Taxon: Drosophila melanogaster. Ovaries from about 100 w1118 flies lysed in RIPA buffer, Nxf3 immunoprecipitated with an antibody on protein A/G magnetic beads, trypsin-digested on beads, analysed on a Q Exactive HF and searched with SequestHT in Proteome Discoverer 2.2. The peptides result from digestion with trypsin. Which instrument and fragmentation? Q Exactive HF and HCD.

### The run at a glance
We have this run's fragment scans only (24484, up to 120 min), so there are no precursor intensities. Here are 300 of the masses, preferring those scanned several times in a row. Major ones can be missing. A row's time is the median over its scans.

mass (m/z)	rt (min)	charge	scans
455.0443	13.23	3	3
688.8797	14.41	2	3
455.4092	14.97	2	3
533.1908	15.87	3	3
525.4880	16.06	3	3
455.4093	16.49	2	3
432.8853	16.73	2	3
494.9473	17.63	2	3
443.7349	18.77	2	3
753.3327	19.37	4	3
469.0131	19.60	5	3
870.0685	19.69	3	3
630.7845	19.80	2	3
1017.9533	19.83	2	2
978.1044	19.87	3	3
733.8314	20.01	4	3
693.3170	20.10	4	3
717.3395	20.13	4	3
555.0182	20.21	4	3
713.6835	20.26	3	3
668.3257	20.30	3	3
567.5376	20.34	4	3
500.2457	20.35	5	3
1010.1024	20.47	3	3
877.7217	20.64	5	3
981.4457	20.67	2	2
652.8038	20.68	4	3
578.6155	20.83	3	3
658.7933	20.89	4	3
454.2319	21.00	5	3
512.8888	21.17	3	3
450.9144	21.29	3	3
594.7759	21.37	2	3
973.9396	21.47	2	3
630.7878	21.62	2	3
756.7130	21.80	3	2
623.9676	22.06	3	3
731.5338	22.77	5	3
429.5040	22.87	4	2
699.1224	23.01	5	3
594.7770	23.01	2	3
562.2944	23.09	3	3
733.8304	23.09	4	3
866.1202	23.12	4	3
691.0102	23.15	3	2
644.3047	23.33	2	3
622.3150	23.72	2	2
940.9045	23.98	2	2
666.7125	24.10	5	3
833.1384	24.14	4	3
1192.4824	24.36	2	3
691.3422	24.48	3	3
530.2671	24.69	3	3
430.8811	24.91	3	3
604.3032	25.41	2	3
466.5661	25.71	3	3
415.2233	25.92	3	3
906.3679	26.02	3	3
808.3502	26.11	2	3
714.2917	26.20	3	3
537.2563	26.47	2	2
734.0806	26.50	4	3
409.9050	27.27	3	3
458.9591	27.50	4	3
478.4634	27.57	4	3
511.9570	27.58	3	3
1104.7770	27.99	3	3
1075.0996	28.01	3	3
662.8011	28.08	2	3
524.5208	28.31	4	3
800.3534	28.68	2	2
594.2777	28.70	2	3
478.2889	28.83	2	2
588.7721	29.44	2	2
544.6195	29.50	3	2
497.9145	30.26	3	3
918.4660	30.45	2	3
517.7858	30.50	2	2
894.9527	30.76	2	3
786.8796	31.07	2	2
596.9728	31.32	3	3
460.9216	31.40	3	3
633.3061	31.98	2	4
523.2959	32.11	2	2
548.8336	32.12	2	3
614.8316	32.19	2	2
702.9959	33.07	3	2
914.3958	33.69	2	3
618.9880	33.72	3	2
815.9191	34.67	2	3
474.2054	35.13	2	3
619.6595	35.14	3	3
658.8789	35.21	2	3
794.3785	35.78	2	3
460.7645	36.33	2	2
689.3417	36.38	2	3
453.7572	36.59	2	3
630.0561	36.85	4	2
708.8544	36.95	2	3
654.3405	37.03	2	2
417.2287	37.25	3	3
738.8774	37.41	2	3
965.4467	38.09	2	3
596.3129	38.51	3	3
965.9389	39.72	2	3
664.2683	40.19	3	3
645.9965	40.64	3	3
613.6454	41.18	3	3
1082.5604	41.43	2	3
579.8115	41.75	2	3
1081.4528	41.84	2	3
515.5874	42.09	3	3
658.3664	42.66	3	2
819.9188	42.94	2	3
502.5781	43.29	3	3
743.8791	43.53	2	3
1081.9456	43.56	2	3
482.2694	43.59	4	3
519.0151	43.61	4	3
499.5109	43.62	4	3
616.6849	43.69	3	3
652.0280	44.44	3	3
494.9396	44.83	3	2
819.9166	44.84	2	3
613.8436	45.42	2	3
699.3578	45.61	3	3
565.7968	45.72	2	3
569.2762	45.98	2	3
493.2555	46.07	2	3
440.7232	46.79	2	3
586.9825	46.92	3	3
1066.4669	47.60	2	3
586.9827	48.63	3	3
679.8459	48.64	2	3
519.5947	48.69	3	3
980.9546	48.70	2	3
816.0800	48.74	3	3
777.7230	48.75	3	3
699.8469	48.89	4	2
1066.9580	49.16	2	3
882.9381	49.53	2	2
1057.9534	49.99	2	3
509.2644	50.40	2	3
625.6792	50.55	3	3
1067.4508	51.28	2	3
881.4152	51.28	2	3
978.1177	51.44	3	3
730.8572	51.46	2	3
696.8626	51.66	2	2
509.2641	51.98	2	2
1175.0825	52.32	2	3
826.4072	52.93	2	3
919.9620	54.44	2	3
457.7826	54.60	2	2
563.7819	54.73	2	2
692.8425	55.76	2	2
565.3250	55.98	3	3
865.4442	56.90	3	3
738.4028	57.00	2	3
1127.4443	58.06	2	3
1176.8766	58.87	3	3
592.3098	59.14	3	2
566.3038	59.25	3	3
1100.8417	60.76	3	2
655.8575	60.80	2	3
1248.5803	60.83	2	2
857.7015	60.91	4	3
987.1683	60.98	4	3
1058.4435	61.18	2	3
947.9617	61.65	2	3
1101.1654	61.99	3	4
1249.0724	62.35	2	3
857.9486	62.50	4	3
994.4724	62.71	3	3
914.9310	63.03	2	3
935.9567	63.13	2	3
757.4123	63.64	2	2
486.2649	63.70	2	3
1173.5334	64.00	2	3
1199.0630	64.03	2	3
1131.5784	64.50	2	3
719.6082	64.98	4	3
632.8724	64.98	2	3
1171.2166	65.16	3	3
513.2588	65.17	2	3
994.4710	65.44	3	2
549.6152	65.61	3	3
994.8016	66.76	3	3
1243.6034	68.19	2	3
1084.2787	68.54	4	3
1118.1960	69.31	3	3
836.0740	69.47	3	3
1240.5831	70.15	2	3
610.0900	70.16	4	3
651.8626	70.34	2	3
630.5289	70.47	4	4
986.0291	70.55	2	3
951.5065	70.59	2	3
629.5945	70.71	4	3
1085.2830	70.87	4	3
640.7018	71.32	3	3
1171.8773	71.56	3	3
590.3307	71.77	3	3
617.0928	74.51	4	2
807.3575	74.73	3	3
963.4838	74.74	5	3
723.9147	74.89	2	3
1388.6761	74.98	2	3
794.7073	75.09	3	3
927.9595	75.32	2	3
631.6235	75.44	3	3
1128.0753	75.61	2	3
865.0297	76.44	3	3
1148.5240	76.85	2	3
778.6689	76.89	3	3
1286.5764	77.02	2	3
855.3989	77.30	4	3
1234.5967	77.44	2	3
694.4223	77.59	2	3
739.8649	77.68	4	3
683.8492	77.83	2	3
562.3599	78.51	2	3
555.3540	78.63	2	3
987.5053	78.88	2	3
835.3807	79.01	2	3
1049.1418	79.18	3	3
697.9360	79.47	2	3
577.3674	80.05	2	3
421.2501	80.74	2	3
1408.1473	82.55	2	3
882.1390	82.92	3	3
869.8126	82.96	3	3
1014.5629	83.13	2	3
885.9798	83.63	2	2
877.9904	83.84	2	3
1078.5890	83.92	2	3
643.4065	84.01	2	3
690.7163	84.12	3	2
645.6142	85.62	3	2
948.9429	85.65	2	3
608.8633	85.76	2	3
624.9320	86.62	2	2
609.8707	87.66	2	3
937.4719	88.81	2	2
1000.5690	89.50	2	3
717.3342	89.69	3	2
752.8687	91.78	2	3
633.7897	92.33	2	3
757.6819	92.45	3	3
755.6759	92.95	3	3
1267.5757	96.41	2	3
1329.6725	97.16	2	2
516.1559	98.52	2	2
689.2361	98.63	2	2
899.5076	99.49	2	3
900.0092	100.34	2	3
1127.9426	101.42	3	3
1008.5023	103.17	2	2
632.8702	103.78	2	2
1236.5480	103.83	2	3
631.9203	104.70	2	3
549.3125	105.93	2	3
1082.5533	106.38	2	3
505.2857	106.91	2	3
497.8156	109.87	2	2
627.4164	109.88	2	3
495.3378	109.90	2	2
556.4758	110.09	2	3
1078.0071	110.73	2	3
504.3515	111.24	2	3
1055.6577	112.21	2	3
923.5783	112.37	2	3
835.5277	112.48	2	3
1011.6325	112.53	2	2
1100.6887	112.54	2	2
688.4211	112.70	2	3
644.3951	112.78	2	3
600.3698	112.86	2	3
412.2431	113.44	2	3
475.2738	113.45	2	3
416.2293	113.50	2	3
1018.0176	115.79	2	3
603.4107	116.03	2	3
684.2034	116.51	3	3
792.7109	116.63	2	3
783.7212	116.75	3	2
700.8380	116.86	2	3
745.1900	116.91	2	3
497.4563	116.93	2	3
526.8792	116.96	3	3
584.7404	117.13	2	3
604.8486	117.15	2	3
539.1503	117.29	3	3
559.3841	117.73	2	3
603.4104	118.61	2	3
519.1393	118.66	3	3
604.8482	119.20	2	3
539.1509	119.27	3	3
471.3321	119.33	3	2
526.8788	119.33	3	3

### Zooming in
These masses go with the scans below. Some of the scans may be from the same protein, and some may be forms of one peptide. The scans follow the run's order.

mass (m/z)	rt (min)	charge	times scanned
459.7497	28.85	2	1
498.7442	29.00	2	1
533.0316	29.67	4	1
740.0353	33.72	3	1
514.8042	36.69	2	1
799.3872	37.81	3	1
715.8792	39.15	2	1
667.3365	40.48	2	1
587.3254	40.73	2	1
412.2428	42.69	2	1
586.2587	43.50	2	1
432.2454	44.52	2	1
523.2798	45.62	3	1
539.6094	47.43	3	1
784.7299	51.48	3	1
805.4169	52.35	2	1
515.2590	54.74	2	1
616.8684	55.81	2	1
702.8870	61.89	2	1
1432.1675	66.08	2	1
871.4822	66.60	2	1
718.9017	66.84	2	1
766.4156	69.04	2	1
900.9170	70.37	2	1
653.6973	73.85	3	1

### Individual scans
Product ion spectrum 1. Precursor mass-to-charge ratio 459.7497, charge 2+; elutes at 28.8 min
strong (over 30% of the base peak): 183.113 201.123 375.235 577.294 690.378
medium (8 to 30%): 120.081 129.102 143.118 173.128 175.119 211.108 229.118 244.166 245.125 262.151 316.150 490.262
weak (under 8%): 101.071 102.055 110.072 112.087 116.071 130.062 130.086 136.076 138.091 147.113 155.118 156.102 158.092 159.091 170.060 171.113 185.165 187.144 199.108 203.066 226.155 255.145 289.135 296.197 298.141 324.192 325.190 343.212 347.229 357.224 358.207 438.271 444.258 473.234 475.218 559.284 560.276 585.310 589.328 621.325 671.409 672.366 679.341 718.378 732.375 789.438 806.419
Putative peptide: EVISDLSR
Probability correct: 0.99
Other contenders: none found
Source protein: Innexin inx2 (Inx2, Q9V427)
Peak annotations: y1 at 175.119 | y2 at 262.151 | y3 at 375.235 | y4 at 490.262 | y5 at 577.294 | y6 at 690.378 | b2 at 229.118 | y1-NH3 at 158.092 | y2-NH3 at 245.125 | y3-H2O at 357.224 | y3-NH3 at 358.207 | y4-NH3 at 473.234 | y5-H2O at 559.284 | y6-H2O at 672.366 | b2-H2O at 211.108 | b3-H2O at 324.192 | a1 at 102.055 | a2 at 201.123 | SD internal at 203.066 | ISD-H2O internal at 298.141 | ISD internal at 316.150 | imm. R-NH3 at 112.087

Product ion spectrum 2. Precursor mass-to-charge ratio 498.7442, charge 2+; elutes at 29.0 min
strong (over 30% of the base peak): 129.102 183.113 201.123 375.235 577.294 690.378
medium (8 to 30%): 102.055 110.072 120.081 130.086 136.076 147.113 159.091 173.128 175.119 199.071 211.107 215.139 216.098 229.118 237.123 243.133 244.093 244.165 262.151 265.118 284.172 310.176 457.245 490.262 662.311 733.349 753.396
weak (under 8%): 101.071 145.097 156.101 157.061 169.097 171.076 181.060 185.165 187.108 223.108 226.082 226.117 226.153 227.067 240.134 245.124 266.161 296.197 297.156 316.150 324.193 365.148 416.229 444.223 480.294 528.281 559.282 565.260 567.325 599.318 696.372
Putative peptide: NEGPAAFYK
Probability correct: 0.99
Other contenders: none found
Source protein: Citrate transport protein (sea, Q7KSQ0)
Peak annotations: y1 at 147.113 | y2 at 310.176 | y3 at 457.245 | y4 at 528.281 | y5 at 599.318 | y6 at 696.372 | y7 at 753.396 | b2 at 244.093 | y1-H2O at 129.102 | y1-NH3 at 130.086 | b2-H2O at 226.082 | b2-NH3 at 227.067 | a2 at 216.098 | GPA internal at 226.117 | PAA internal at 240.134 | GPAA internal at 297.156 | imm. E at 102.055 | imm. F at 120.081 | imm. Y at 136.076

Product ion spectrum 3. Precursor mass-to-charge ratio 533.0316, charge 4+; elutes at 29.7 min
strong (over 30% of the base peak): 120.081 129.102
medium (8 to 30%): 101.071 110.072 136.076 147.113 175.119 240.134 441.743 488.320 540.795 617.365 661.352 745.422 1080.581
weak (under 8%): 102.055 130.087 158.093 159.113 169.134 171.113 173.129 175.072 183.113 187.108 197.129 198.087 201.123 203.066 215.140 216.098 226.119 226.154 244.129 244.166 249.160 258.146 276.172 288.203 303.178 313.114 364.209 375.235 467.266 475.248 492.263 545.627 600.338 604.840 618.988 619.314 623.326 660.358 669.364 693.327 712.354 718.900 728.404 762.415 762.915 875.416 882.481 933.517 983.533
Putative peptide: FKDSQSVEKPTHQELSLR
Probability correct: 0.99
Other contenders: none found
Source protein: Eukaryotic translation initiation factor 4G1, isoform B (eIF4G1, A8DZ29)
Peak annotations: y1 at 175.119 | y2 at 288.203 | y3 at 375.235 | y4 at 488.320 | y5 at 617.365 | y6 at 745.422 | y7 at 882.481 | y7++ at 441.743 | y8 at 983.533 | y8++ at 492.263 | y9 at 1080.581 | y9++ at 540.795 | y10++ at 604.840 | y11++ at 669.364 | y12++ at 718.900 | y13++ at 762.415 | y17+++ at 661.352 | b2 at 276.172 | b6 at 693.327 | y1-NH3 at 158.093 | y5-NH3 at 600.338 | y6-H2O++ at 364.209 | y11-H2O++ at 660.358 | SV-CO internal at 159.113 | LS-CO internal at 173.129 | DS-CO internal at 175.072 | LS-H2O internal at 183.113 | SV internal at 187.108 | SQ-H2O internal at 198.087 | LS internal at 201.123 | DS internal at 203.066 | SQ internal at 216.098 | KP internal at 226.154 | EK-H2O internal at 240.134 | KD internal at 244.129 | EK internal at 258.146 | imm. Q at 101.071 | imm. E at 102.055 | imm. H at 110.072 | imm. F at 120.081 | y13++ isotope at 762.915

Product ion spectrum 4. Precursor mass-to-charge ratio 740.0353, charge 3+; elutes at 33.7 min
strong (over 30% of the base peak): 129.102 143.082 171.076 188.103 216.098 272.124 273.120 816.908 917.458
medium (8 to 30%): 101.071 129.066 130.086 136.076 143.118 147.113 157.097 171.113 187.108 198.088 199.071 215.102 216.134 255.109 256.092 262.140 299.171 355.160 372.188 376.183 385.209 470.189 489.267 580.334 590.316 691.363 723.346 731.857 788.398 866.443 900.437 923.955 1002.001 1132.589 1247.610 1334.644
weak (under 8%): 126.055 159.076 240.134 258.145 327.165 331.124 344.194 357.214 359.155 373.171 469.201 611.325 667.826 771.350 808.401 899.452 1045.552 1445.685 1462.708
Putative peptide: NTGVDVGLQSDSKPETTLNDK
Probability correct: 0.99
Other contenders: none found
Source protein: Eukaryotic translation initiation factor 4G1, isoform B (eIF4G1, A8DZ29)
Peak annotations: y1 at 147.113 | y2 at 262.140 | y3 at 376.183 | y4 at 489.267 | y5 at 590.316 | y6 at 691.363 | y8 at 917.458 | y9 at 1045.552 | y10 at 1132.589 | y11 at 1247.610 | y12 at 1334.644 | y12++ at 667.826 | y13 at 1462.708 | y13++ at 731.857 | y14++ at 788.398 | y15++ at 816.908 | y16++ at 866.443 | y17++ at 923.955 | y19++ at 1002.001 | b2 at 216.098 | b3 at 273.120 | b4 at 372.188 | y1-H2O at 129.102 | y1-NH3 at 130.086 | y3-NH3 at 359.155 | y8-H2O at 899.452 | y8-NH3 at 900.437 | y13-NH3 at 1445.685 | y13-NH3++ at 723.346 | y15-NH3++ at 808.401 | b2-H2O at 198.088 | b2-NH3 at 199.071 | b3-H2O at 255.109 | b3-NH3 at 256.092 | b4-NH3 at 355.160 | b5-H2O at 469.201 | b5-NH3 at 470.189 | a2 at 188.103 | a4 at 344.194 | GL-CO internal at 143.118 | GV internal at 157.097 | TG internal at 159.076 | GL internal at 171.113 | VD-CO internal at 187.108 | VD internal at 215.102 | SK internal at 216.134 | TGV-H2O internal at 240.134 | TGV internal at 258.145 | GVD internal at 272.124 | GLQ internal at 299.171 | QSD internal at 331.124 | TGVD internal at 373.171 | DVGL internal at 385.209 | imm. Q at 101.071

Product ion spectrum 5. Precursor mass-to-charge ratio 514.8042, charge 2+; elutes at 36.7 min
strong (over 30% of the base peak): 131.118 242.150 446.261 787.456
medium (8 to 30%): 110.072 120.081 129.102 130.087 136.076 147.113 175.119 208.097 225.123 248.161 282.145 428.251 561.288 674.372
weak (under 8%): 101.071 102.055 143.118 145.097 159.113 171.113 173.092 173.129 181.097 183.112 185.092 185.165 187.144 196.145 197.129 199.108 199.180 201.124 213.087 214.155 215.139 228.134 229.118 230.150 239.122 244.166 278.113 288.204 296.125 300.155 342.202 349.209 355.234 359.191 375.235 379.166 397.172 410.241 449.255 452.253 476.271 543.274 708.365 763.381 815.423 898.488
Putative peptide: LQIIDPTTK
Probability correct: 0.99
Other contenders: none found
Source protein: Eukaryotic translation initiation factor 4G1, isoform B (eIF4G1, A8DZ29)
Peak annotations: y1 at 147.113 | y2 at 248.161 | y3 at 349.209 | y4 at 446.261 | y5 at 561.288 | y6 at 674.372 | y7 at 787.456 | b2 at 242.150 | b3 at 355.234 | y1-H2O at 129.102 | y1-NH3 at 130.087 | y2-H2O at 230.150 | y4-H2O at 428.251 | y5-H2O at 543.274 | y8-NH3 at 898.488 | y8-H2O++ at 449.255 | b2-NH3 at 225.123 | a2 at 214.155 | PT-CO internal at 171.113 | PT-H2O internal at 181.097 | DP-CO internal at 185.092 | PT internal at 199.108 | ID-CO internal at 201.124 | DP internal at 213.087 | ID internal at 229.118 | PTT-H2O internal at 282.145 | PTT internal at 300.155 | IID internal at 342.202 | imm. Q at 101.071

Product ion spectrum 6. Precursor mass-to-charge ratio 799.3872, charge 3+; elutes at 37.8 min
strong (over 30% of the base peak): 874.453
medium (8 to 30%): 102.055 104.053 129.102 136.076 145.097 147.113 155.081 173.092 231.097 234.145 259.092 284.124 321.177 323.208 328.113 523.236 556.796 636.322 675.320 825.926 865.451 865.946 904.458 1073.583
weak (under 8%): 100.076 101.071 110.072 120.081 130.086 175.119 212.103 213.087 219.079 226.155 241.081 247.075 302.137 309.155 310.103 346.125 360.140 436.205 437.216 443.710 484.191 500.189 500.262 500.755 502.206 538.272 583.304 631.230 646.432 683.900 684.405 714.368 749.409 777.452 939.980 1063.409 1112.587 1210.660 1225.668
Putative peptide: ATEESMPPNQTHPNLLISDSSK
Probability correct: 0.99
Other contenders: none found
Source protein: Eukaryotic translation initiation factor 4G1, isoform B (eIF4G1, A8DZ29)
Peak annotations: y1 at 147.113 | y2 at 234.145 | y3 at 321.177 | y4 at 436.205 | y5 at 523.236 | y6 at 636.322 | y7 at 749.409 | y10 at 1073.583 | y15++ at 825.926 | y16++ at 874.453 | y17++ at 939.980 | b2 at 173.092 | b3 at 302.137 | y1-H2O at 129.102 | y1-NH3 at 130.086 | y16-H2O++ at 865.451 | y16-NH3++ at 865.946 | b2-H2O at 155.081 | b3-H2O at 284.124 | a2 at 145.097 | PN internal at 212.103 | TE-H2O internal at 213.087 | SM internal at 219.079 | TE internal at 231.097 | EE-H2O internal at 241.081 | EE internal at 259.092 | PPN internal at 309.155 | EES-H2O internal at 328.113 | EES internal at 346.125 | TEE internal at 360.140 | PPNQ internal at 437.216 | PPNQTH internal at 675.320 | imm. Q at 101.071 | imm. E at 102.055 | imm. M at 104.053 | imm. H at 110.072

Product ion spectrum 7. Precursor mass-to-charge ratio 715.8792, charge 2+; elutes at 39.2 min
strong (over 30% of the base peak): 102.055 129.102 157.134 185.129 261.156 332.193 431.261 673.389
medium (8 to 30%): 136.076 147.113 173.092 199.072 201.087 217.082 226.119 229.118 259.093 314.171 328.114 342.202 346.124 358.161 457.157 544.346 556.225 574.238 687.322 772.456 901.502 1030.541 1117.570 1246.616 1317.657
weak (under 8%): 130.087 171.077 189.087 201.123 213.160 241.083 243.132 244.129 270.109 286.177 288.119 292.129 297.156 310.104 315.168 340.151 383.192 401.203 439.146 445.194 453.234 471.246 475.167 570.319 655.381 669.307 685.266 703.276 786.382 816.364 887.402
Putative peptide: LAESEEVELVANK
Probability correct: 0.90
Other contenders: none found
Source protein: Innexin inx2 (Inx2, Q9V427)
Peak annotations: y1 at 147.113 | y2 at 261.156 | y3 at 332.193 | y4 at 431.261 | y5 at 544.346 | y6 at 673.389 | y7 at 772.456 | y8 at 901.502 | y9 at 1030.541 | y10 at 1117.570 | y11 at 1246.616 | y12 at 1317.657 | b2 at 185.129 | b3 at 314.171 | b4 at 401.203 | b8 at 887.402 | y1-H2O at 129.102 | y1-NH3 at 130.087 | y2-NH3 at 244.129 | y3-NH3 at 315.168 | y6-H2O at 655.381 | b4-H2O at 383.192 | a2 at 157.134 | a3 at 286.177 | AE-CO internal at 173.092 | ES-CO internal at 189.087 | ES-H2O internal at 199.072 | AE internal at 201.087 | EV-CO internal at 201.123 | LV internal at 213.160 | ES internal at 217.082 | EV internal at 229.118 | EE-H2O internal at 241.083 | EL internal at 243.132 | EE internal at 259.093 | AES-H2O internal at 270.109 | AES internal at 288.119 | ESE-H2O internal at 328.114 | EEV-H2O internal at 340.151 | VEL internal at 342.202 | ESE internal at 346.124 | EEV internal at 358.161 | SEEV internal at 445.194 | EVEL internal at 471.246 | ESEE internal at 475.167 | imm. E at 102.055

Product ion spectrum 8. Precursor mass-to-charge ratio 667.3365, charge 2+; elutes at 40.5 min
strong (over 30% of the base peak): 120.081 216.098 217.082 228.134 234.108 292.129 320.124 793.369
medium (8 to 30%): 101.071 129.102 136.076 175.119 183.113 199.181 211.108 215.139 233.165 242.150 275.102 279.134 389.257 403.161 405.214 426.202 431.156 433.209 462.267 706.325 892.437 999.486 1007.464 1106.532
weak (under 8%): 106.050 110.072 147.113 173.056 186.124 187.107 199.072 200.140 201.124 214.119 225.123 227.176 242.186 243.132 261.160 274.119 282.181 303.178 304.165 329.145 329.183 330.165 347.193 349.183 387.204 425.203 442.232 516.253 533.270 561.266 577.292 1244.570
Putative peptide: LNVDVSEDISSR
Probability correct: 0.99
Other contenders: none found
Source protein: Eukaryotic translation initiation factor 4G1, isoform B (eIF4G1, A8DZ29)
Peak annotations: y1 at 175.119 | y3 at 349.183 | y4 at 462.267 | y5 at 577.292 | y7 at 793.369 | y8 at 892.437 | y9 at 1007.464 | y10 at 1106.532 | b2 at 228.134 | b4 at 442.232 | b2-NH3 at 211.108 | b4-NH3 at 425.203 | a2 at 200.140 | NVD internal at 329.145

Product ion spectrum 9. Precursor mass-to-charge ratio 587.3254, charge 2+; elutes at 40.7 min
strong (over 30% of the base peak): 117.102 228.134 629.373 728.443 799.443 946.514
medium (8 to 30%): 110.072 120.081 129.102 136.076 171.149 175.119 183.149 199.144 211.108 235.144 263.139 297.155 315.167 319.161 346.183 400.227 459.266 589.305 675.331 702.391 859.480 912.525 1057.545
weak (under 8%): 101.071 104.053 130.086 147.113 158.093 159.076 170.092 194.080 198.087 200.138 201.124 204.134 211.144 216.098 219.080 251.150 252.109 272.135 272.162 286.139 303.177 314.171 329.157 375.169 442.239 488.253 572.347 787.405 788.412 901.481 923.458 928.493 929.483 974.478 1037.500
Putative peptide: VQSMVGIIGNR
Probability correct: 0.99
Other contenders: none found
Source protein: Eukaryotic translation initiation factor 4G1, isoform B (eIF4G1, A8DZ29)
Peak annotations: y1 at 175.119 | y3 at 346.183 | y4 at 459.266 | y5 at 572.347 | y6 at 629.373 | y7 at 728.443 | y8 at 859.480 | y9 at 946.514 | b2 at 228.134 | b3 at 315.167 | y1-NH3 at 158.093 | y2-NH3 at 272.135 | y3-NH3 at 329.157 | y4-NH3 at 442.239 | y9-NH3 at 929.483 | y10-NH3 at 1057.545 | b2-NH3 at 211.108 | b3-H2O at 297.155 | a2 at 200.138 | QS-H2O internal at 198.087 | QS internal at 216.098 | SM internal at 219.080 | SMVG internal at 375.169 | imm. Q at 101.071 | imm. M at 104.053
Probably co-isolated: YVLPLGTQQR/2 at m/z 587.83, with b2 at 263.139 | y2 at 303.177 | y5 at 589.305 | y6 at 702.391 | y7 at 799.443 | y8 at 912.525

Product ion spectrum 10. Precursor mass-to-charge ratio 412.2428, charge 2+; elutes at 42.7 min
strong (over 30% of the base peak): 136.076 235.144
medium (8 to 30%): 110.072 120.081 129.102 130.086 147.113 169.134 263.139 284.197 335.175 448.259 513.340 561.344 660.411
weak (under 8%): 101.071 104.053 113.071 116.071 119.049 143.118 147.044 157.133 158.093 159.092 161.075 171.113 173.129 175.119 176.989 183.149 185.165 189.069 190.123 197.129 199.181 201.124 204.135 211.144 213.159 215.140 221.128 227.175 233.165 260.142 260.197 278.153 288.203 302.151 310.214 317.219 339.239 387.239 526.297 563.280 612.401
Putative peptide: YVLLGMK
Probability correct: 0.99
Other contenders: none found
Source protein: GH01043p (Dmel\CG8064, Q9VE98)
Peak annotations: y1 at 147.113 | y2 at 278.153 | y3 at 335.175 | y4 at 448.259 | y5 at 561.344 | y6 at 660.411 | b2 at 263.139 | y1-H2O at 129.102 | y1-NH3 at 130.086 | y2-H2O at 260.142 | a2 at 235.144 | LG-CO internal at 143.118 | GM-CO internal at 161.075 | LG internal at 171.113 | VL-CO internal at 185.165 | GM internal at 189.069 | LL-CO internal at 199.181 | VL internal at 213.159 | LL internal at 227.175 | LLG internal at 284.197 | LGM internal at 302.151 | imm. M at 104.053 | imm. Y at 136.076

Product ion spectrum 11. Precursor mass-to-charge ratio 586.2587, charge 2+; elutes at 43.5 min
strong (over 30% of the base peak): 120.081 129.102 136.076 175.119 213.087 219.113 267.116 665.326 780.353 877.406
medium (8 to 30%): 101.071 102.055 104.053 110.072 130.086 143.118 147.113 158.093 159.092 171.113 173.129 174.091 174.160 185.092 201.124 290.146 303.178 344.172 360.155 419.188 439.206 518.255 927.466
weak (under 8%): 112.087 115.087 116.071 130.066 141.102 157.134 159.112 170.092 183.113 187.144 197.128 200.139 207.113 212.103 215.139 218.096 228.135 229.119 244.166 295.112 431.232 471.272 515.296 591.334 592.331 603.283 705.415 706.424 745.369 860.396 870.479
Putative peptide: YMPDFVEDR
Probability correct: 0.99
Other contenders: none found
Source protein: Interferon-related developmental regulator 1 (Ifrd1, Q9VQI5)
Peak annotations: y1 at 175.119 | y2 at 290.146 | y3 at 419.188 | y4 at 518.255 | y5 at 665.326 | y6 at 780.353 | y7 at 877.406 | y7++ at 439.206 | b2 at 295.112 | y1-NH3 at 158.093 | a2 at 267.116 | PD-CO internal at 185.092 | VE-CO internal at 201.124 | PD internal at 213.087 | VE internal at 229.119 | PDF internal at 360.155 | imm. E at 102.055 | imm. M at 104.053 | imm. R-NH3 at 112.087 | imm. F at 120.081 | imm. Y at 136.076

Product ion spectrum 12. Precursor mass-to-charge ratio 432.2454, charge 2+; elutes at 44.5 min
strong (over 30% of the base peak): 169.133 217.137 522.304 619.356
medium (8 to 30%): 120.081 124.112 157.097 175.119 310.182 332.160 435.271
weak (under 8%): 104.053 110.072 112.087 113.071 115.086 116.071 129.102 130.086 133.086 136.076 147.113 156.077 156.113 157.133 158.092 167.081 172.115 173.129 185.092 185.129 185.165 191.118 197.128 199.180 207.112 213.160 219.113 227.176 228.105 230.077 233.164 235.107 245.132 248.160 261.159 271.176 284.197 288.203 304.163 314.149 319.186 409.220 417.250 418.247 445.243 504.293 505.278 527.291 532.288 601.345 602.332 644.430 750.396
Putative peptide: LMPSFIR
Probability correct: 0.99
Other contenders: none found
Source protein: Eukaryotic translation initiation factor 4G1, isoform B (eIF4G1, A8DZ29)
Peak annotations: y1 at 175.119 | y2 at 288.203 | y3 at 435.271 | y4 at 522.304 | y5 at 619.356 | y5++ at 310.182 | y6 at 750.396 | b2 at 245.132 | y1-NH3 at 158.092 | y2-NH3 at 271.176 | y3-NH3 at 418.247 | y4-H2O at 504.293 | y4-NH3 at 505.278 | y5-H2O at 601.345 | y5-NH3 at 602.332 | a2 at 217.137 | PS-CO internal at 157.097 | PS-H2O internal at 167.081 | PS internal at 185.092 | SF-CO internal at 207.112 | FI-CO internal at 233.164 | SF internal at 235.107 | FI internal at 261.159 | PSF-H2O internal at 314.149 | PSF internal at 332.160 | PSFI internal at 445.243 | imm. M at 104.053 | imm. R-NH3 at 112.087 | imm. F at 120.081

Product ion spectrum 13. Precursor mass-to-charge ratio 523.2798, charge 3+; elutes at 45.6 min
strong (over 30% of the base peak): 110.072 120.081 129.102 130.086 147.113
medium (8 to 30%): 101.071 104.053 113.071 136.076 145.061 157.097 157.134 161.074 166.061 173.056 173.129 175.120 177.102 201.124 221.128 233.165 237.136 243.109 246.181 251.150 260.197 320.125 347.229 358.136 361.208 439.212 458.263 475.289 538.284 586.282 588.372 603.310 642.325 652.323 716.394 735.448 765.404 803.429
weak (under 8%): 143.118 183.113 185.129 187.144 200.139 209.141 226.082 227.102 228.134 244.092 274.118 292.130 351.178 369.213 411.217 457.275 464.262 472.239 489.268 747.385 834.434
Putative peptide: GMIHVNLSLNQDVK
Probability correct: 0.99
Other contenders: none found
Source protein: Eukaryotic translation initiation factor 4G1, isoform B (eIF4G1, A8DZ29)
Peak annotations: y1 at 147.113 | y2 at 246.181 | y3 at 361.208 | y4 at 489.268 | y5 at 603.310 | y6 at 716.394 | y7 at 803.429 | b4 at 439.212 | b5 at 538.284 | b6 at 652.323 | b7 at 765.404 | y1-H2O at 129.102 | y1-NH3 at 130.086 | y4-NH3 at 472.239 | y5-NH3 at 586.282 | b8-H2O at 834.434 | a2 at 161.074 | a4 at 411.217 | HVN internal at 351.178 | NQD internal at 358.136 | IHVN internal at 464.262 | imm. Q at 101.071 | imm. M at 104.053 | imm. H at 110.072

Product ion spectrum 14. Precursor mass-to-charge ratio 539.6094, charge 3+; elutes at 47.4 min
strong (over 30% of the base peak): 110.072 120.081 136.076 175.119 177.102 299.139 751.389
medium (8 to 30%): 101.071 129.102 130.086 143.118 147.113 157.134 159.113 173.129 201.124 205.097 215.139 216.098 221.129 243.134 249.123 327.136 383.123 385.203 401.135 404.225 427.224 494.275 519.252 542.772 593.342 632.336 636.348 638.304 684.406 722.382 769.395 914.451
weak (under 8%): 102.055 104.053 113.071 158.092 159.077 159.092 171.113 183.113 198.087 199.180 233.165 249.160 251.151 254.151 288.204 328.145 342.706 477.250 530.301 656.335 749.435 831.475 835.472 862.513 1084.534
Putative peptide: GFTGGISDLHLDATGR
Probability correct: 0.99
Other contenders: none found
Source protein: LD47540p (l(2)k09848, Q7K4B2)
Peak annotations: y1 at 175.119 | y4 at 404.225 | y5 at 519.252 | y6 at 632.336 | y7 at 769.395 | y7++ at 385.203 | y10 at 1084.534 | y10++ at 542.772 | y13++ at 656.335 | b2 at 205.097 | y1-NH3 at 158.092 | y7-H2O at 751.389 | a2 at 177.102 | TGG-H2O internal at 198.087 | TGG internal at 216.098 | imm. H at 110.072 | imm. F at 120.081

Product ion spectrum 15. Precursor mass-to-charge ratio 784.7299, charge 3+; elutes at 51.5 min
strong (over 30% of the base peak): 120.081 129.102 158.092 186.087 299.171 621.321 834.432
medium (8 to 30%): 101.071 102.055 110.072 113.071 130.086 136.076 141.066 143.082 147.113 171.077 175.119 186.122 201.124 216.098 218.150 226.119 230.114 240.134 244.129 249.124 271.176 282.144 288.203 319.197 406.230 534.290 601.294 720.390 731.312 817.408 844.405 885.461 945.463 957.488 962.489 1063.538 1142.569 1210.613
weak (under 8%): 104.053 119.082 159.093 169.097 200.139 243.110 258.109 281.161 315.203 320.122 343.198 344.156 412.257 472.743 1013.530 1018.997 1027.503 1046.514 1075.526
Putative peptide: NALLDKTEQEFTQNVSQSTAK
Probability correct: 0.99
Other contenders: none found
Source protein: Eukaryotic translation initiation factor 4G1, isoform B (eIF4G1, A8DZ29)
Peak annotations: y1 at 147.113 | y2 at 218.150 | y3 at 319.197 | y4 at 406.230 | y5 at 534.290 | y6 at 621.321 | y7 at 720.390 | y8 at 834.432 | y9 at 962.489 | y10 at 1063.538 | y11 at 1210.613 | y18++ at 1027.503 | b2 at 186.087 | b3 at 299.171 | b4 at 412.257 | b8 at 885.461 | b9 at 1013.530 | b10 at 1142.569 | y1-H2O at 129.102 | y1-NH3 at 130.086 | y2-H2O at 200.139 | y2-NH3 at 201.124 | y8-NH3 at 817.408 | y9-NH3 at 945.463 | y9-H2O++ at 472.743 | y10-NH3 at 1046.514 | y18-NH3++ at 1018.997 | y19-NH3++ at 1075.526 | b3-H2O at 281.161 | b3-NH3 at 282.144 | a2 at 158.092 | a3 at 271.176 | SQ internal at 216.098 | TQ internal at 230.114 | QN internal at 243.110 | DK internal at 244.129 | FT internal at 249.124 | EQ internal at 258.109 | TQN internal at 344.156 | imm. Q at 101.071 | imm. E at 102.055 | imm. F at 120.081

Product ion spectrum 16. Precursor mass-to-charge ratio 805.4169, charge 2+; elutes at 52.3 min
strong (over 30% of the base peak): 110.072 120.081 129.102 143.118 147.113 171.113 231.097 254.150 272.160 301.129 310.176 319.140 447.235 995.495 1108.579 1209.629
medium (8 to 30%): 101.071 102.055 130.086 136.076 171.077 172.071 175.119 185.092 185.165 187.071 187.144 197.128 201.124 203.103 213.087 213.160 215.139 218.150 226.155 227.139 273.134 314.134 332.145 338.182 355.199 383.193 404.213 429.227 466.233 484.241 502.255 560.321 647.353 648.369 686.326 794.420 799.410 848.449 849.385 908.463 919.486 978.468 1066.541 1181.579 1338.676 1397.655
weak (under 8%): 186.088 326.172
Putative peptide: GLTETLSNFSIHYK
Probability correct: 0.99
Other contenders: none found
Source protein: Eukaryotic translation initiation factor 4G1, isoform B (eIF4G1, A8DZ29)
Peak annotations: y1 at 147.113 | y2 at 310.176 | y3 at 447.235 | y4 at 560.321 | y5 at 647.353 | y6 at 794.420 | y7 at 908.463 | y8 at 995.495 | y9 at 1108.579 | y10 at 1209.629 | y11 at 1338.676 | b2 at 171.113 | b3 at 272.160 | b5 at 502.255 | y1-H2O at 129.102 | y1-NH3 at 130.086 | y3-H2O at 429.227 | y8-NH3 at 978.468 | b3-H2O at 254.150 | b4-H2O at 383.193 | b5-H2O at 484.241 | a2 at 143.118 | LT-CO internal at 187.144 | LT-H2O internal at 197.128 | LS internal at 201.124 | TE-CO internal at 203.103 | TE-H2O internal at 213.087 | LT internal at 215.139 | TE internal at 231.097 | HY-CO internal at 273.134 | HY internal at 301.129 | TET-H2O internal at 314.134 | TET internal at 332.145 | SIH internal at 338.182 | imm. E at 102.055 | imm. H at 110.072 | imm. F at 120.081 | imm. Y at 136.076

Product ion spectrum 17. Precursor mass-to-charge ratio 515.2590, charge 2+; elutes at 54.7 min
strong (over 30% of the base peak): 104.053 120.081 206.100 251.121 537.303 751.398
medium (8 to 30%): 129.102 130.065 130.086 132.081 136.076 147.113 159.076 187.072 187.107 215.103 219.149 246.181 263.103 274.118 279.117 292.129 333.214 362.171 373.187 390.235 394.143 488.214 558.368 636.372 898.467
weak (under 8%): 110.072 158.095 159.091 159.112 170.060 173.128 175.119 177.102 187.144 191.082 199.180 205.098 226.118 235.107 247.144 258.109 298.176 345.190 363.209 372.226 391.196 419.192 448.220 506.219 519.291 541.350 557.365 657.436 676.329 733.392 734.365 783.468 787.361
Putative peptide: MFDVFGSVK
Probability correct: 0.99
Other contenders: none found
Source protein: Innexin inx2 (Inx2, Q9V427)
Peak annotations: y1 at 147.113 | y2 at 246.181 | y3 at 333.214 | y4 at 390.235 | y5 at 537.303 | y6 at 636.372 | y7 at 751.398 | y8 at 898.467 | b2 at 279.117 | b3 at 394.143 | y1-H2O at 129.102 | y1-NH3 at 130.086 | y4-H2O at 372.226 | y4-NH3++ at 187.107 | y5-H2O at 519.291 | y7-H2O at 733.392 | y7-NH3 at 734.365 | a2 at 251.121 | FG-CO internal at 177.102 | FG internal at 205.098 | DV internal at 215.103 | VF-CO internal at 219.149 | FD-CO internal at 235.107 | VF internal at 247.144 | FD internal at 263.103 | FGS-H2O internal at 274.118 | FGS internal at 292.129 | FDV internal at 362.171 | VFGS internal at 391.196 | DVFG internal at 419.192 | imm. M at 104.053 | imm. F at 120.081

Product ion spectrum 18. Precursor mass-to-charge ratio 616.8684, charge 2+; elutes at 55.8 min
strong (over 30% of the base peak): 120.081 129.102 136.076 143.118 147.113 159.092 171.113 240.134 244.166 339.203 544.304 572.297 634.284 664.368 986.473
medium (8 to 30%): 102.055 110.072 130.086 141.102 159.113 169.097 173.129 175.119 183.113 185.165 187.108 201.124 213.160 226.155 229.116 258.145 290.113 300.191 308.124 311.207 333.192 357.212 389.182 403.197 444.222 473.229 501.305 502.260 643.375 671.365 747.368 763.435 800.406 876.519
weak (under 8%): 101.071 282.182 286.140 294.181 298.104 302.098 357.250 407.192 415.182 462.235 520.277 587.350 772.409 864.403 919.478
Putative peptide: GLSVLVYGSIPK
Probability correct: 0.99
Other contenders: none found
Source protein: Citrate transport protein (sea, Q7KSQ0)
Peak annotations: y1 at 147.113 | y2 at 244.166 | y3 at 357.250 | y5 at 501.305 | y6 at 664.368 | y7 at 763.435 | y8 at 876.519 | b2 at 171.113 | b3 at 258.145 | b4 at 357.212 | y1-H2O at 129.102 | y1-NH3 at 130.086 | y2-H2O at 226.155 | b3-H2O at 240.134 | b4-H2O at 339.203 | a2 at 143.118 | LSV-H2O internal at 282.182 | YGS-H2O internal at 290.113 | LSV internal at 300.191 | YGS internal at 308.124 | VYGS internal at 407.192 | imm. Y at 136.076

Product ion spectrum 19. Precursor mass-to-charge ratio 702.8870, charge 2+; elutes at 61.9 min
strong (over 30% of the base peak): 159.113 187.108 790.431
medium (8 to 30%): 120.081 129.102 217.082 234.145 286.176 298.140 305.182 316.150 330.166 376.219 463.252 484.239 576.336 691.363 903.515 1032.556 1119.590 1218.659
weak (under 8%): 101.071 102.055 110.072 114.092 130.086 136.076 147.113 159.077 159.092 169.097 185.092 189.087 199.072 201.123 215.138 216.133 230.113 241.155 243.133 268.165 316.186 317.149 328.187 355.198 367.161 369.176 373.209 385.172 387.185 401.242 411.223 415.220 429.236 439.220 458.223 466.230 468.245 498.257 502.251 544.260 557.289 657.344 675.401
Putative peptide: SVVSEIVDLSAASK
Probability correct: 0.99
Other contenders: none found
Source protein: Eukaryotic translation initiation factor 4G1, isoform B (eIF4G1, A8DZ29)
Peak annotations: y1 at 147.113 | y2 at 234.145 | y3 at 305.182 | y4 at 376.219 | y5 at 463.252 | y6 at 576.336 | y7 at 691.363 | y8 at 790.431 | y9 at 903.515 | y10 at 1032.556 | y11 at 1119.590 | y12 at 1218.659 | b2 at 187.108 | b3 at 286.176 | b4 at 373.209 | b5 at 502.251 | y1-H2O at 129.102 | y1-NH3 at 130.086 | y2-H2O at 216.133 | b2-H2O at 169.097 | b3-H2O at 268.165 | b4-H2O at 355.198 | b5-H2O at 484.239 | a2 at 159.113 | SA internal at 159.077 | SE-CO internal at 189.087 | SE-H2O internal at 199.072 | LS internal at 201.123 | EI-CO internal at 215.138 | SE internal at 217.082 | SAA internal at 230.113 | EI internal at 243.133 | VSE-H2O internal at 298.140 | VSE internal at 316.150 | IVD internal at 328.187 | SEI internal at 330.166 | DLSA internal at 387.185 | VVSE internal at 415.220 | VSEI internal at 429.236 | imm. E at 102.055

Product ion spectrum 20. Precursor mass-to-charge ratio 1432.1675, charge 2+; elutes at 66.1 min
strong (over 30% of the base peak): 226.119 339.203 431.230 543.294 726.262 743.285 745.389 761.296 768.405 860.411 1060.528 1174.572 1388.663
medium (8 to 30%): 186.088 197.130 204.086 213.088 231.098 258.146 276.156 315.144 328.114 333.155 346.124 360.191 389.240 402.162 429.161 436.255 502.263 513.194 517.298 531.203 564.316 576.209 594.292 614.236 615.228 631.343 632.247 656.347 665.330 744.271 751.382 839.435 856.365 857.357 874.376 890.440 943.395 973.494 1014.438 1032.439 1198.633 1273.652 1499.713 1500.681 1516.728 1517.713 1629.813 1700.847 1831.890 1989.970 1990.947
Putative peptide: NATDETEISAMALQDVNSLDNNQIEK
Probability correct: 0.99
Other contenders: none found
Source protein: Eukaryotic translation initiation factor 4G1, isoform B (eIF4G1, A8DZ29)
Peak annotations: y2 at 276.156 | y3 at 389.240 | y4 at 517.298 | y5 at 631.343 | y6 at 745.389 | y7 at 860.411 | y8 at 973.494 | y9 at 1060.528 | y10 at 1174.572 | y11 at 1273.652 | y12 at 1388.663 | y13 at 1516.728 | y14 at 1629.813 | y15 at 1700.847 | y16 at 1831.890 | y18 at 1989.970 | b2 at 186.088 | b4 at 402.162 | b5 at 531.203 | b6 at 632.247 | b7 at 761.296 | b8 at 874.376 | y2-H2O at 258.146 | y13-NH3 at 1499.713 | b5-H2O at 513.194 | b6-H2O at 614.236 | b6-NH3 at 615.228 | b7-H2O at 743.285 | b7-NH3 at 744.271 | b8-H2O at 856.365 | b8-NH3 at 857.357 | b9-H2O at 943.395 | b10-H2O at 1014.438 | ET-H2O internal at 213.088 | ET internal at 231.098 | TDE-H2O internal at 328.114 | TDE internal at 346.124

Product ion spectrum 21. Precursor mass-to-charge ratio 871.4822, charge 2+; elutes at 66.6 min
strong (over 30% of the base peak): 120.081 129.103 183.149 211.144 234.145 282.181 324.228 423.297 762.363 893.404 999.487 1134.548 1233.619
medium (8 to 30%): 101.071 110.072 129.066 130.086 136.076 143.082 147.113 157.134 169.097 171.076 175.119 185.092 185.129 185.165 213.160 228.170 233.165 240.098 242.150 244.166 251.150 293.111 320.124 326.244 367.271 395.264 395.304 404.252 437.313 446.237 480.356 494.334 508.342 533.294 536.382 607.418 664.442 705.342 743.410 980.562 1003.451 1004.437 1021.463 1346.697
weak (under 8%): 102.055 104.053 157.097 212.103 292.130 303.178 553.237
Putative peptide: LAPLLVLQMGGDEGISK with an M+1 precursor
Probability correct: 0.99
Other contenders: none found
Source protein: Interferon-related developmental regulator 1 (Ifrd1, Q9VQI5)
Peak annotations: y1 at 147.113 | y2 at 234.145 | y4 at 404.252 | y5 at 533.294 | y7 at 705.342 | y8 at 762.363 | y9 at 893.404 | y10 at 1021.463 | y11 at 1134.548 | y12 at 1233.619 | y13 at 1346.697 | b2 at 185.129 | b3 at 282.181 | b4 at 395.264 | b6 at 607.418 | y1-H2O at 129.103 | y1-NH3 at 130.086 | y10-H2O at 1003.451 | y10-NH3 at 1004.437 | a2 at 157.134 | a4 at 367.271 | PLL internal at 324.228 | LLV internal at 326.244 | PLLV internal at 423.297 | PLLVL internal at 536.382 | PLLVLQ internal at 664.442 | imm. Q at 101.071 | imm. E at 102.055 | imm. M at 104.053

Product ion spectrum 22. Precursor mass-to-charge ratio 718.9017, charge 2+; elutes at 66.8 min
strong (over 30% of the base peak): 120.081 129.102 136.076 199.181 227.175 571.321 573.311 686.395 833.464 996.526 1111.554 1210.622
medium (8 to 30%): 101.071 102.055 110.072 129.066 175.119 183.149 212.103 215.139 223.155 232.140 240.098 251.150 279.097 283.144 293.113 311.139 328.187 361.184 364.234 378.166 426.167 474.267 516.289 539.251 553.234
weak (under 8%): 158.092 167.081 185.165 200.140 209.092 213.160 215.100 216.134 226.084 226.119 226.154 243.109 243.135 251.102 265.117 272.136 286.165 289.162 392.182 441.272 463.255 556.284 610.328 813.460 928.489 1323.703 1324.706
Putative peptide: ILVDYFIGNLNR
Probability correct: 0.99
Other contenders: none found
Source protein: Innexin inx2 (Inx2, Q9V427)
Peak annotations: y1 at 175.119 | y2 at 289.162 | y4 at 516.289 | y5 at 573.311 | y6 at 686.395 | y7 at 833.464 | y8 at 996.526 | y9 at 1111.554 | y9++ at 556.284 | y10 at 1210.622 | y11 at 1323.703 | b2 at 227.175 | b4 at 441.272 | y1-NH3 at 158.092 | y2-NH3 at 272.136 | a2 at 199.181 | LV-CO internal at 185.165 | LV internal at 213.160 | DY-CO internal at 251.102 | DY internal at 279.097 | YF-CO internal at 283.144 | YF internal at 311.139 | LVD internal at 328.187 | VDY internal at 378.166 | DYF internal at 426.167 | DYFI internal at 539.251 | imm. F at 120.081 | imm. Y at 136.076 | y11 isotope at 1324.706

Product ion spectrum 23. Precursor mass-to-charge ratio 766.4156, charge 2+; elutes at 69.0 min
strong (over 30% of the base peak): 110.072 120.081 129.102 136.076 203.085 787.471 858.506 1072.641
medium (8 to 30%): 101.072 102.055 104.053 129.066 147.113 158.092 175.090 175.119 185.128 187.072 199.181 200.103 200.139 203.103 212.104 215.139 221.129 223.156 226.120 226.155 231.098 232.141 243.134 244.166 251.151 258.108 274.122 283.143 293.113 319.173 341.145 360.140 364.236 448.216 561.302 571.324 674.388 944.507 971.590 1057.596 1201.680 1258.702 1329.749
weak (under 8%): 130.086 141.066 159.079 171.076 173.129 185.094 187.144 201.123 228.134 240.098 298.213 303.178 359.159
Putative peptide: MAAGETIALILESGR
Probability correct: 0.99
Other contenders: none found
Source protein: Interferon-related developmental regulator 1 (Ifrd1, Q9VQI5)
Peak annotations: y1 at 175.119 | y2 at 232.141 | y3 at 319.173 | y4 at 448.216 | y5 at 561.302 | y6 at 674.388 | y7 at 787.471 | y8 at 858.506 | y9 at 971.590 | y10 at 1072.641 | y11 at 1201.680 | y12 at 1258.702 | y13 at 1329.749 | b2 at 203.085 | b3 at 274.122 | y1-NH3 at 158.092 | a2 at 175.090 | AAG internal at 200.103 | AGE-H2O internal at 240.098 | AGE internal at 258.108 | IAL internal at 298.213 | AGET internal at 359.159 | imm. E at 102.055 | imm. M at 104.053

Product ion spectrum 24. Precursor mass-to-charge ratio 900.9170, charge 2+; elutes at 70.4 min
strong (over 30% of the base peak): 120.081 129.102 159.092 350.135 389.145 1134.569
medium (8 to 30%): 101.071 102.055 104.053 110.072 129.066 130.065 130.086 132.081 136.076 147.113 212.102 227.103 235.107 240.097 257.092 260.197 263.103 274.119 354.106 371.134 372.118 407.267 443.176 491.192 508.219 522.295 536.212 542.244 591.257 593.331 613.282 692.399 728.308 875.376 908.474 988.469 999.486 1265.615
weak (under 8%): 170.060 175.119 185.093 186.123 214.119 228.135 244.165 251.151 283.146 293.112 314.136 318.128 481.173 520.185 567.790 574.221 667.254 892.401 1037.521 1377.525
Putative peptide: WSDFMPESEVADFIK
Probability correct: 0.99
Other contenders: none found
Source protein: Eukaryotic translation initiation factor 4G1, isoform B (eIF4G1, A8DZ29)
Peak annotations: y1 at 147.113 | y2 at 260.197 | y3 at 407.267 | y4 at 522.295 | y5 at 593.331 | y6 at 692.399 | y8 at 908.474 | y9 at 1037.521 | y10 at 1134.569 | y10++ at 567.790 | y11 at 1265.615 | b2 at 274.119 | b3 at 389.145 | b4 at 536.212 | b5 at 667.254 | y1-H2O at 129.102 | y1-NH3 at 130.086 | b3-H2O at 371.134 | a4 at 508.219 | prec-NH3++ at 892.401 | PE internal at 227.103 | DF-CO internal at 235.107 | DF internal at 263.103 | PES internal at 314.136 | SDF internal at 350.135 | PESE internal at 443.176 | SDFM internal at 481.173 | PESEV internal at 542.244 | PESEVA internal at 613.282 | imm. E at 102.055 | imm. M at 104.053 | imm. F at 120.081 | imm. W at 159.092

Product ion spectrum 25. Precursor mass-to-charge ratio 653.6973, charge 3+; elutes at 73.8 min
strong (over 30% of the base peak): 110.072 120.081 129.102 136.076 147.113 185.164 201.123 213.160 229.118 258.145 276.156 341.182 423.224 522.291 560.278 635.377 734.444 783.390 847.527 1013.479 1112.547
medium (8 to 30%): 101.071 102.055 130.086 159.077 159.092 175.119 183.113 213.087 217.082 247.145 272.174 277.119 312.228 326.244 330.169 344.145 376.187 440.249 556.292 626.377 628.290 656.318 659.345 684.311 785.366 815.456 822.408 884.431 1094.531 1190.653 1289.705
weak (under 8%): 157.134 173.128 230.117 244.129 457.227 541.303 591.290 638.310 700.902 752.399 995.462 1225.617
Putative peptide: IDTPDKVDEVIVLVFEK
Probability correct: 0.99
Other contenders: none found
Source protein: Eukaryotic translation initiation factor 4G1, isoform B (eIF4G1, A8DZ29)
Peak annotations: y1 at 147.113 | y2 at 276.156 | y3 at 423.224 | y4 at 522.291 | y5 at 635.377 | y6 at 734.444 | y7 at 847.527 | y10 at 1190.653 | y14++ at 815.456 | b2 at 229.118 | b3 at 330.169 | b8 at 884.431 | b9 at 1013.479 | b10 at 1112.547 | b11 at 1225.617 | y1-H2O at 129.102 | y1-NH3 at 130.086 | y2-H2O at 258.145 | y12-NH3++ at 700.902 | b9-H2O at 995.462 | b10-H2O at 1094.531 | a2 at 201.123 | VI-CO internal at 185.164 | PD internal at 213.087 | VI internal at 213.160 | DT internal at 217.082 | DK internal at 244.129 | VF internal at 247.145 | FE internal at 277.119 | VIV internal at 312.228 | IVL internal at 326.244 | PDK internal at 341.182 | VDE internal at 344.145 | VFE internal at 376.187 | PDKV internal at 440.249 | DEVI internal at 457.227 | imm. E at 102.055 | imm. F at 120.081

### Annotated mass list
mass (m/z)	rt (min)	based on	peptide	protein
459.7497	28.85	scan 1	EVISDLSR	Inx2
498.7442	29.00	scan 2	NEGPAAFYK	sea
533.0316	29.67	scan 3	FKDSQSVEKPTHQELSLR	eIF4G1
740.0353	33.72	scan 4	NTGVDVGLQSDSKPETTLNDK	eIF4G1
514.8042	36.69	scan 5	LQIIDPTTK	eIF4G1
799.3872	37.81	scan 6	ATEESMPPNQTHPNLLISDSSK	eIF4G1
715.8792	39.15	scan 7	LAESEEVELVANK	Inx2
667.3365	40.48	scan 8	LNVDVSEDISSR	eIF4G1
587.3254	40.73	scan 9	VQSMVGIIGNR	eIF4G1
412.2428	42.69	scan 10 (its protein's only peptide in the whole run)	YVLLGMK	GH01043p (Q9VE98) (rests on one peptide)
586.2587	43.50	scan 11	YMPDFVEDR	Ifrd1
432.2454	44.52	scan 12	LMPSFIR	eIF4G1
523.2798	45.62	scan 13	GMIHVNLSLNQDVK	eIF4G1
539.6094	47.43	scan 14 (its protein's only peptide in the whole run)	GFTGGISDLHLDATGR	LD47540p (Q7K4B2) (rests on one peptide)
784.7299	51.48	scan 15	NALLDKTEQEFTQNVSQSTAK	eIF4G1
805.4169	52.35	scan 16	GLTETLSNFSIHYK	eIF4G1
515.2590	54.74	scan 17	MFDVFGSVK	Inx2
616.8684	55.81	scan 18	GLSVLVYGSIPK	sea
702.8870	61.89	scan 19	SVVSEIVDLSAASK	eIF4G1
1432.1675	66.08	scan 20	NATDETEISAMALQDVNSLDNNQIEK	eIF4G1
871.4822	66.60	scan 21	LAPLLVLQMGGDEGISK with an M+1 precursor	Ifrd1
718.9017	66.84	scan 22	ILVDYFIGNLNR	Inx2
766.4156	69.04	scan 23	MAAGETIALILESGR	Ifrd1
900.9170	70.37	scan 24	WSDFMPESEVADFIK	eIF4G1
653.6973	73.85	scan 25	IDTPDKVDEVIVLVFEK	eIF4G1

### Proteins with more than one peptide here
- Scans 1, 7, 17 and 22: 4 peptides of Innexin inx2 (Inx2, Q9V427). These scans cover residues 1-9, 161-172, 309-321 and 344-351 of its 367 residues.
- Scans 2 and 18: 2 peptides of Citrate transport protein (sea, Q7KSQ0). These scans cover residues 94-105 and 277-285 of its 317 residues.
- Scans 3, 4, 5, 6, 8, 9, 12, 13, 15, 16, 19, 20, 24 and 25: 14 peptides of Eukaryotic translation initiation factor 4G1, isoform B (eIF4G1, A8DZ29). These scans cover residues 479-487, 626-647, 745-788, 796-807, 818-838, 905-911, 919-929, 958-971, 1030-1046, 1088-1108, 1564-1577, 1726-1740 and 1804-1817 of its 1919 residues.
- Scans 11, 21 and 23: 3 peptides of Interferon-related developmental regulator 1 (Ifrd1, Q9VQI5). These scans cover residues 85-93, 119-135 and 259-273 of its 425 residues.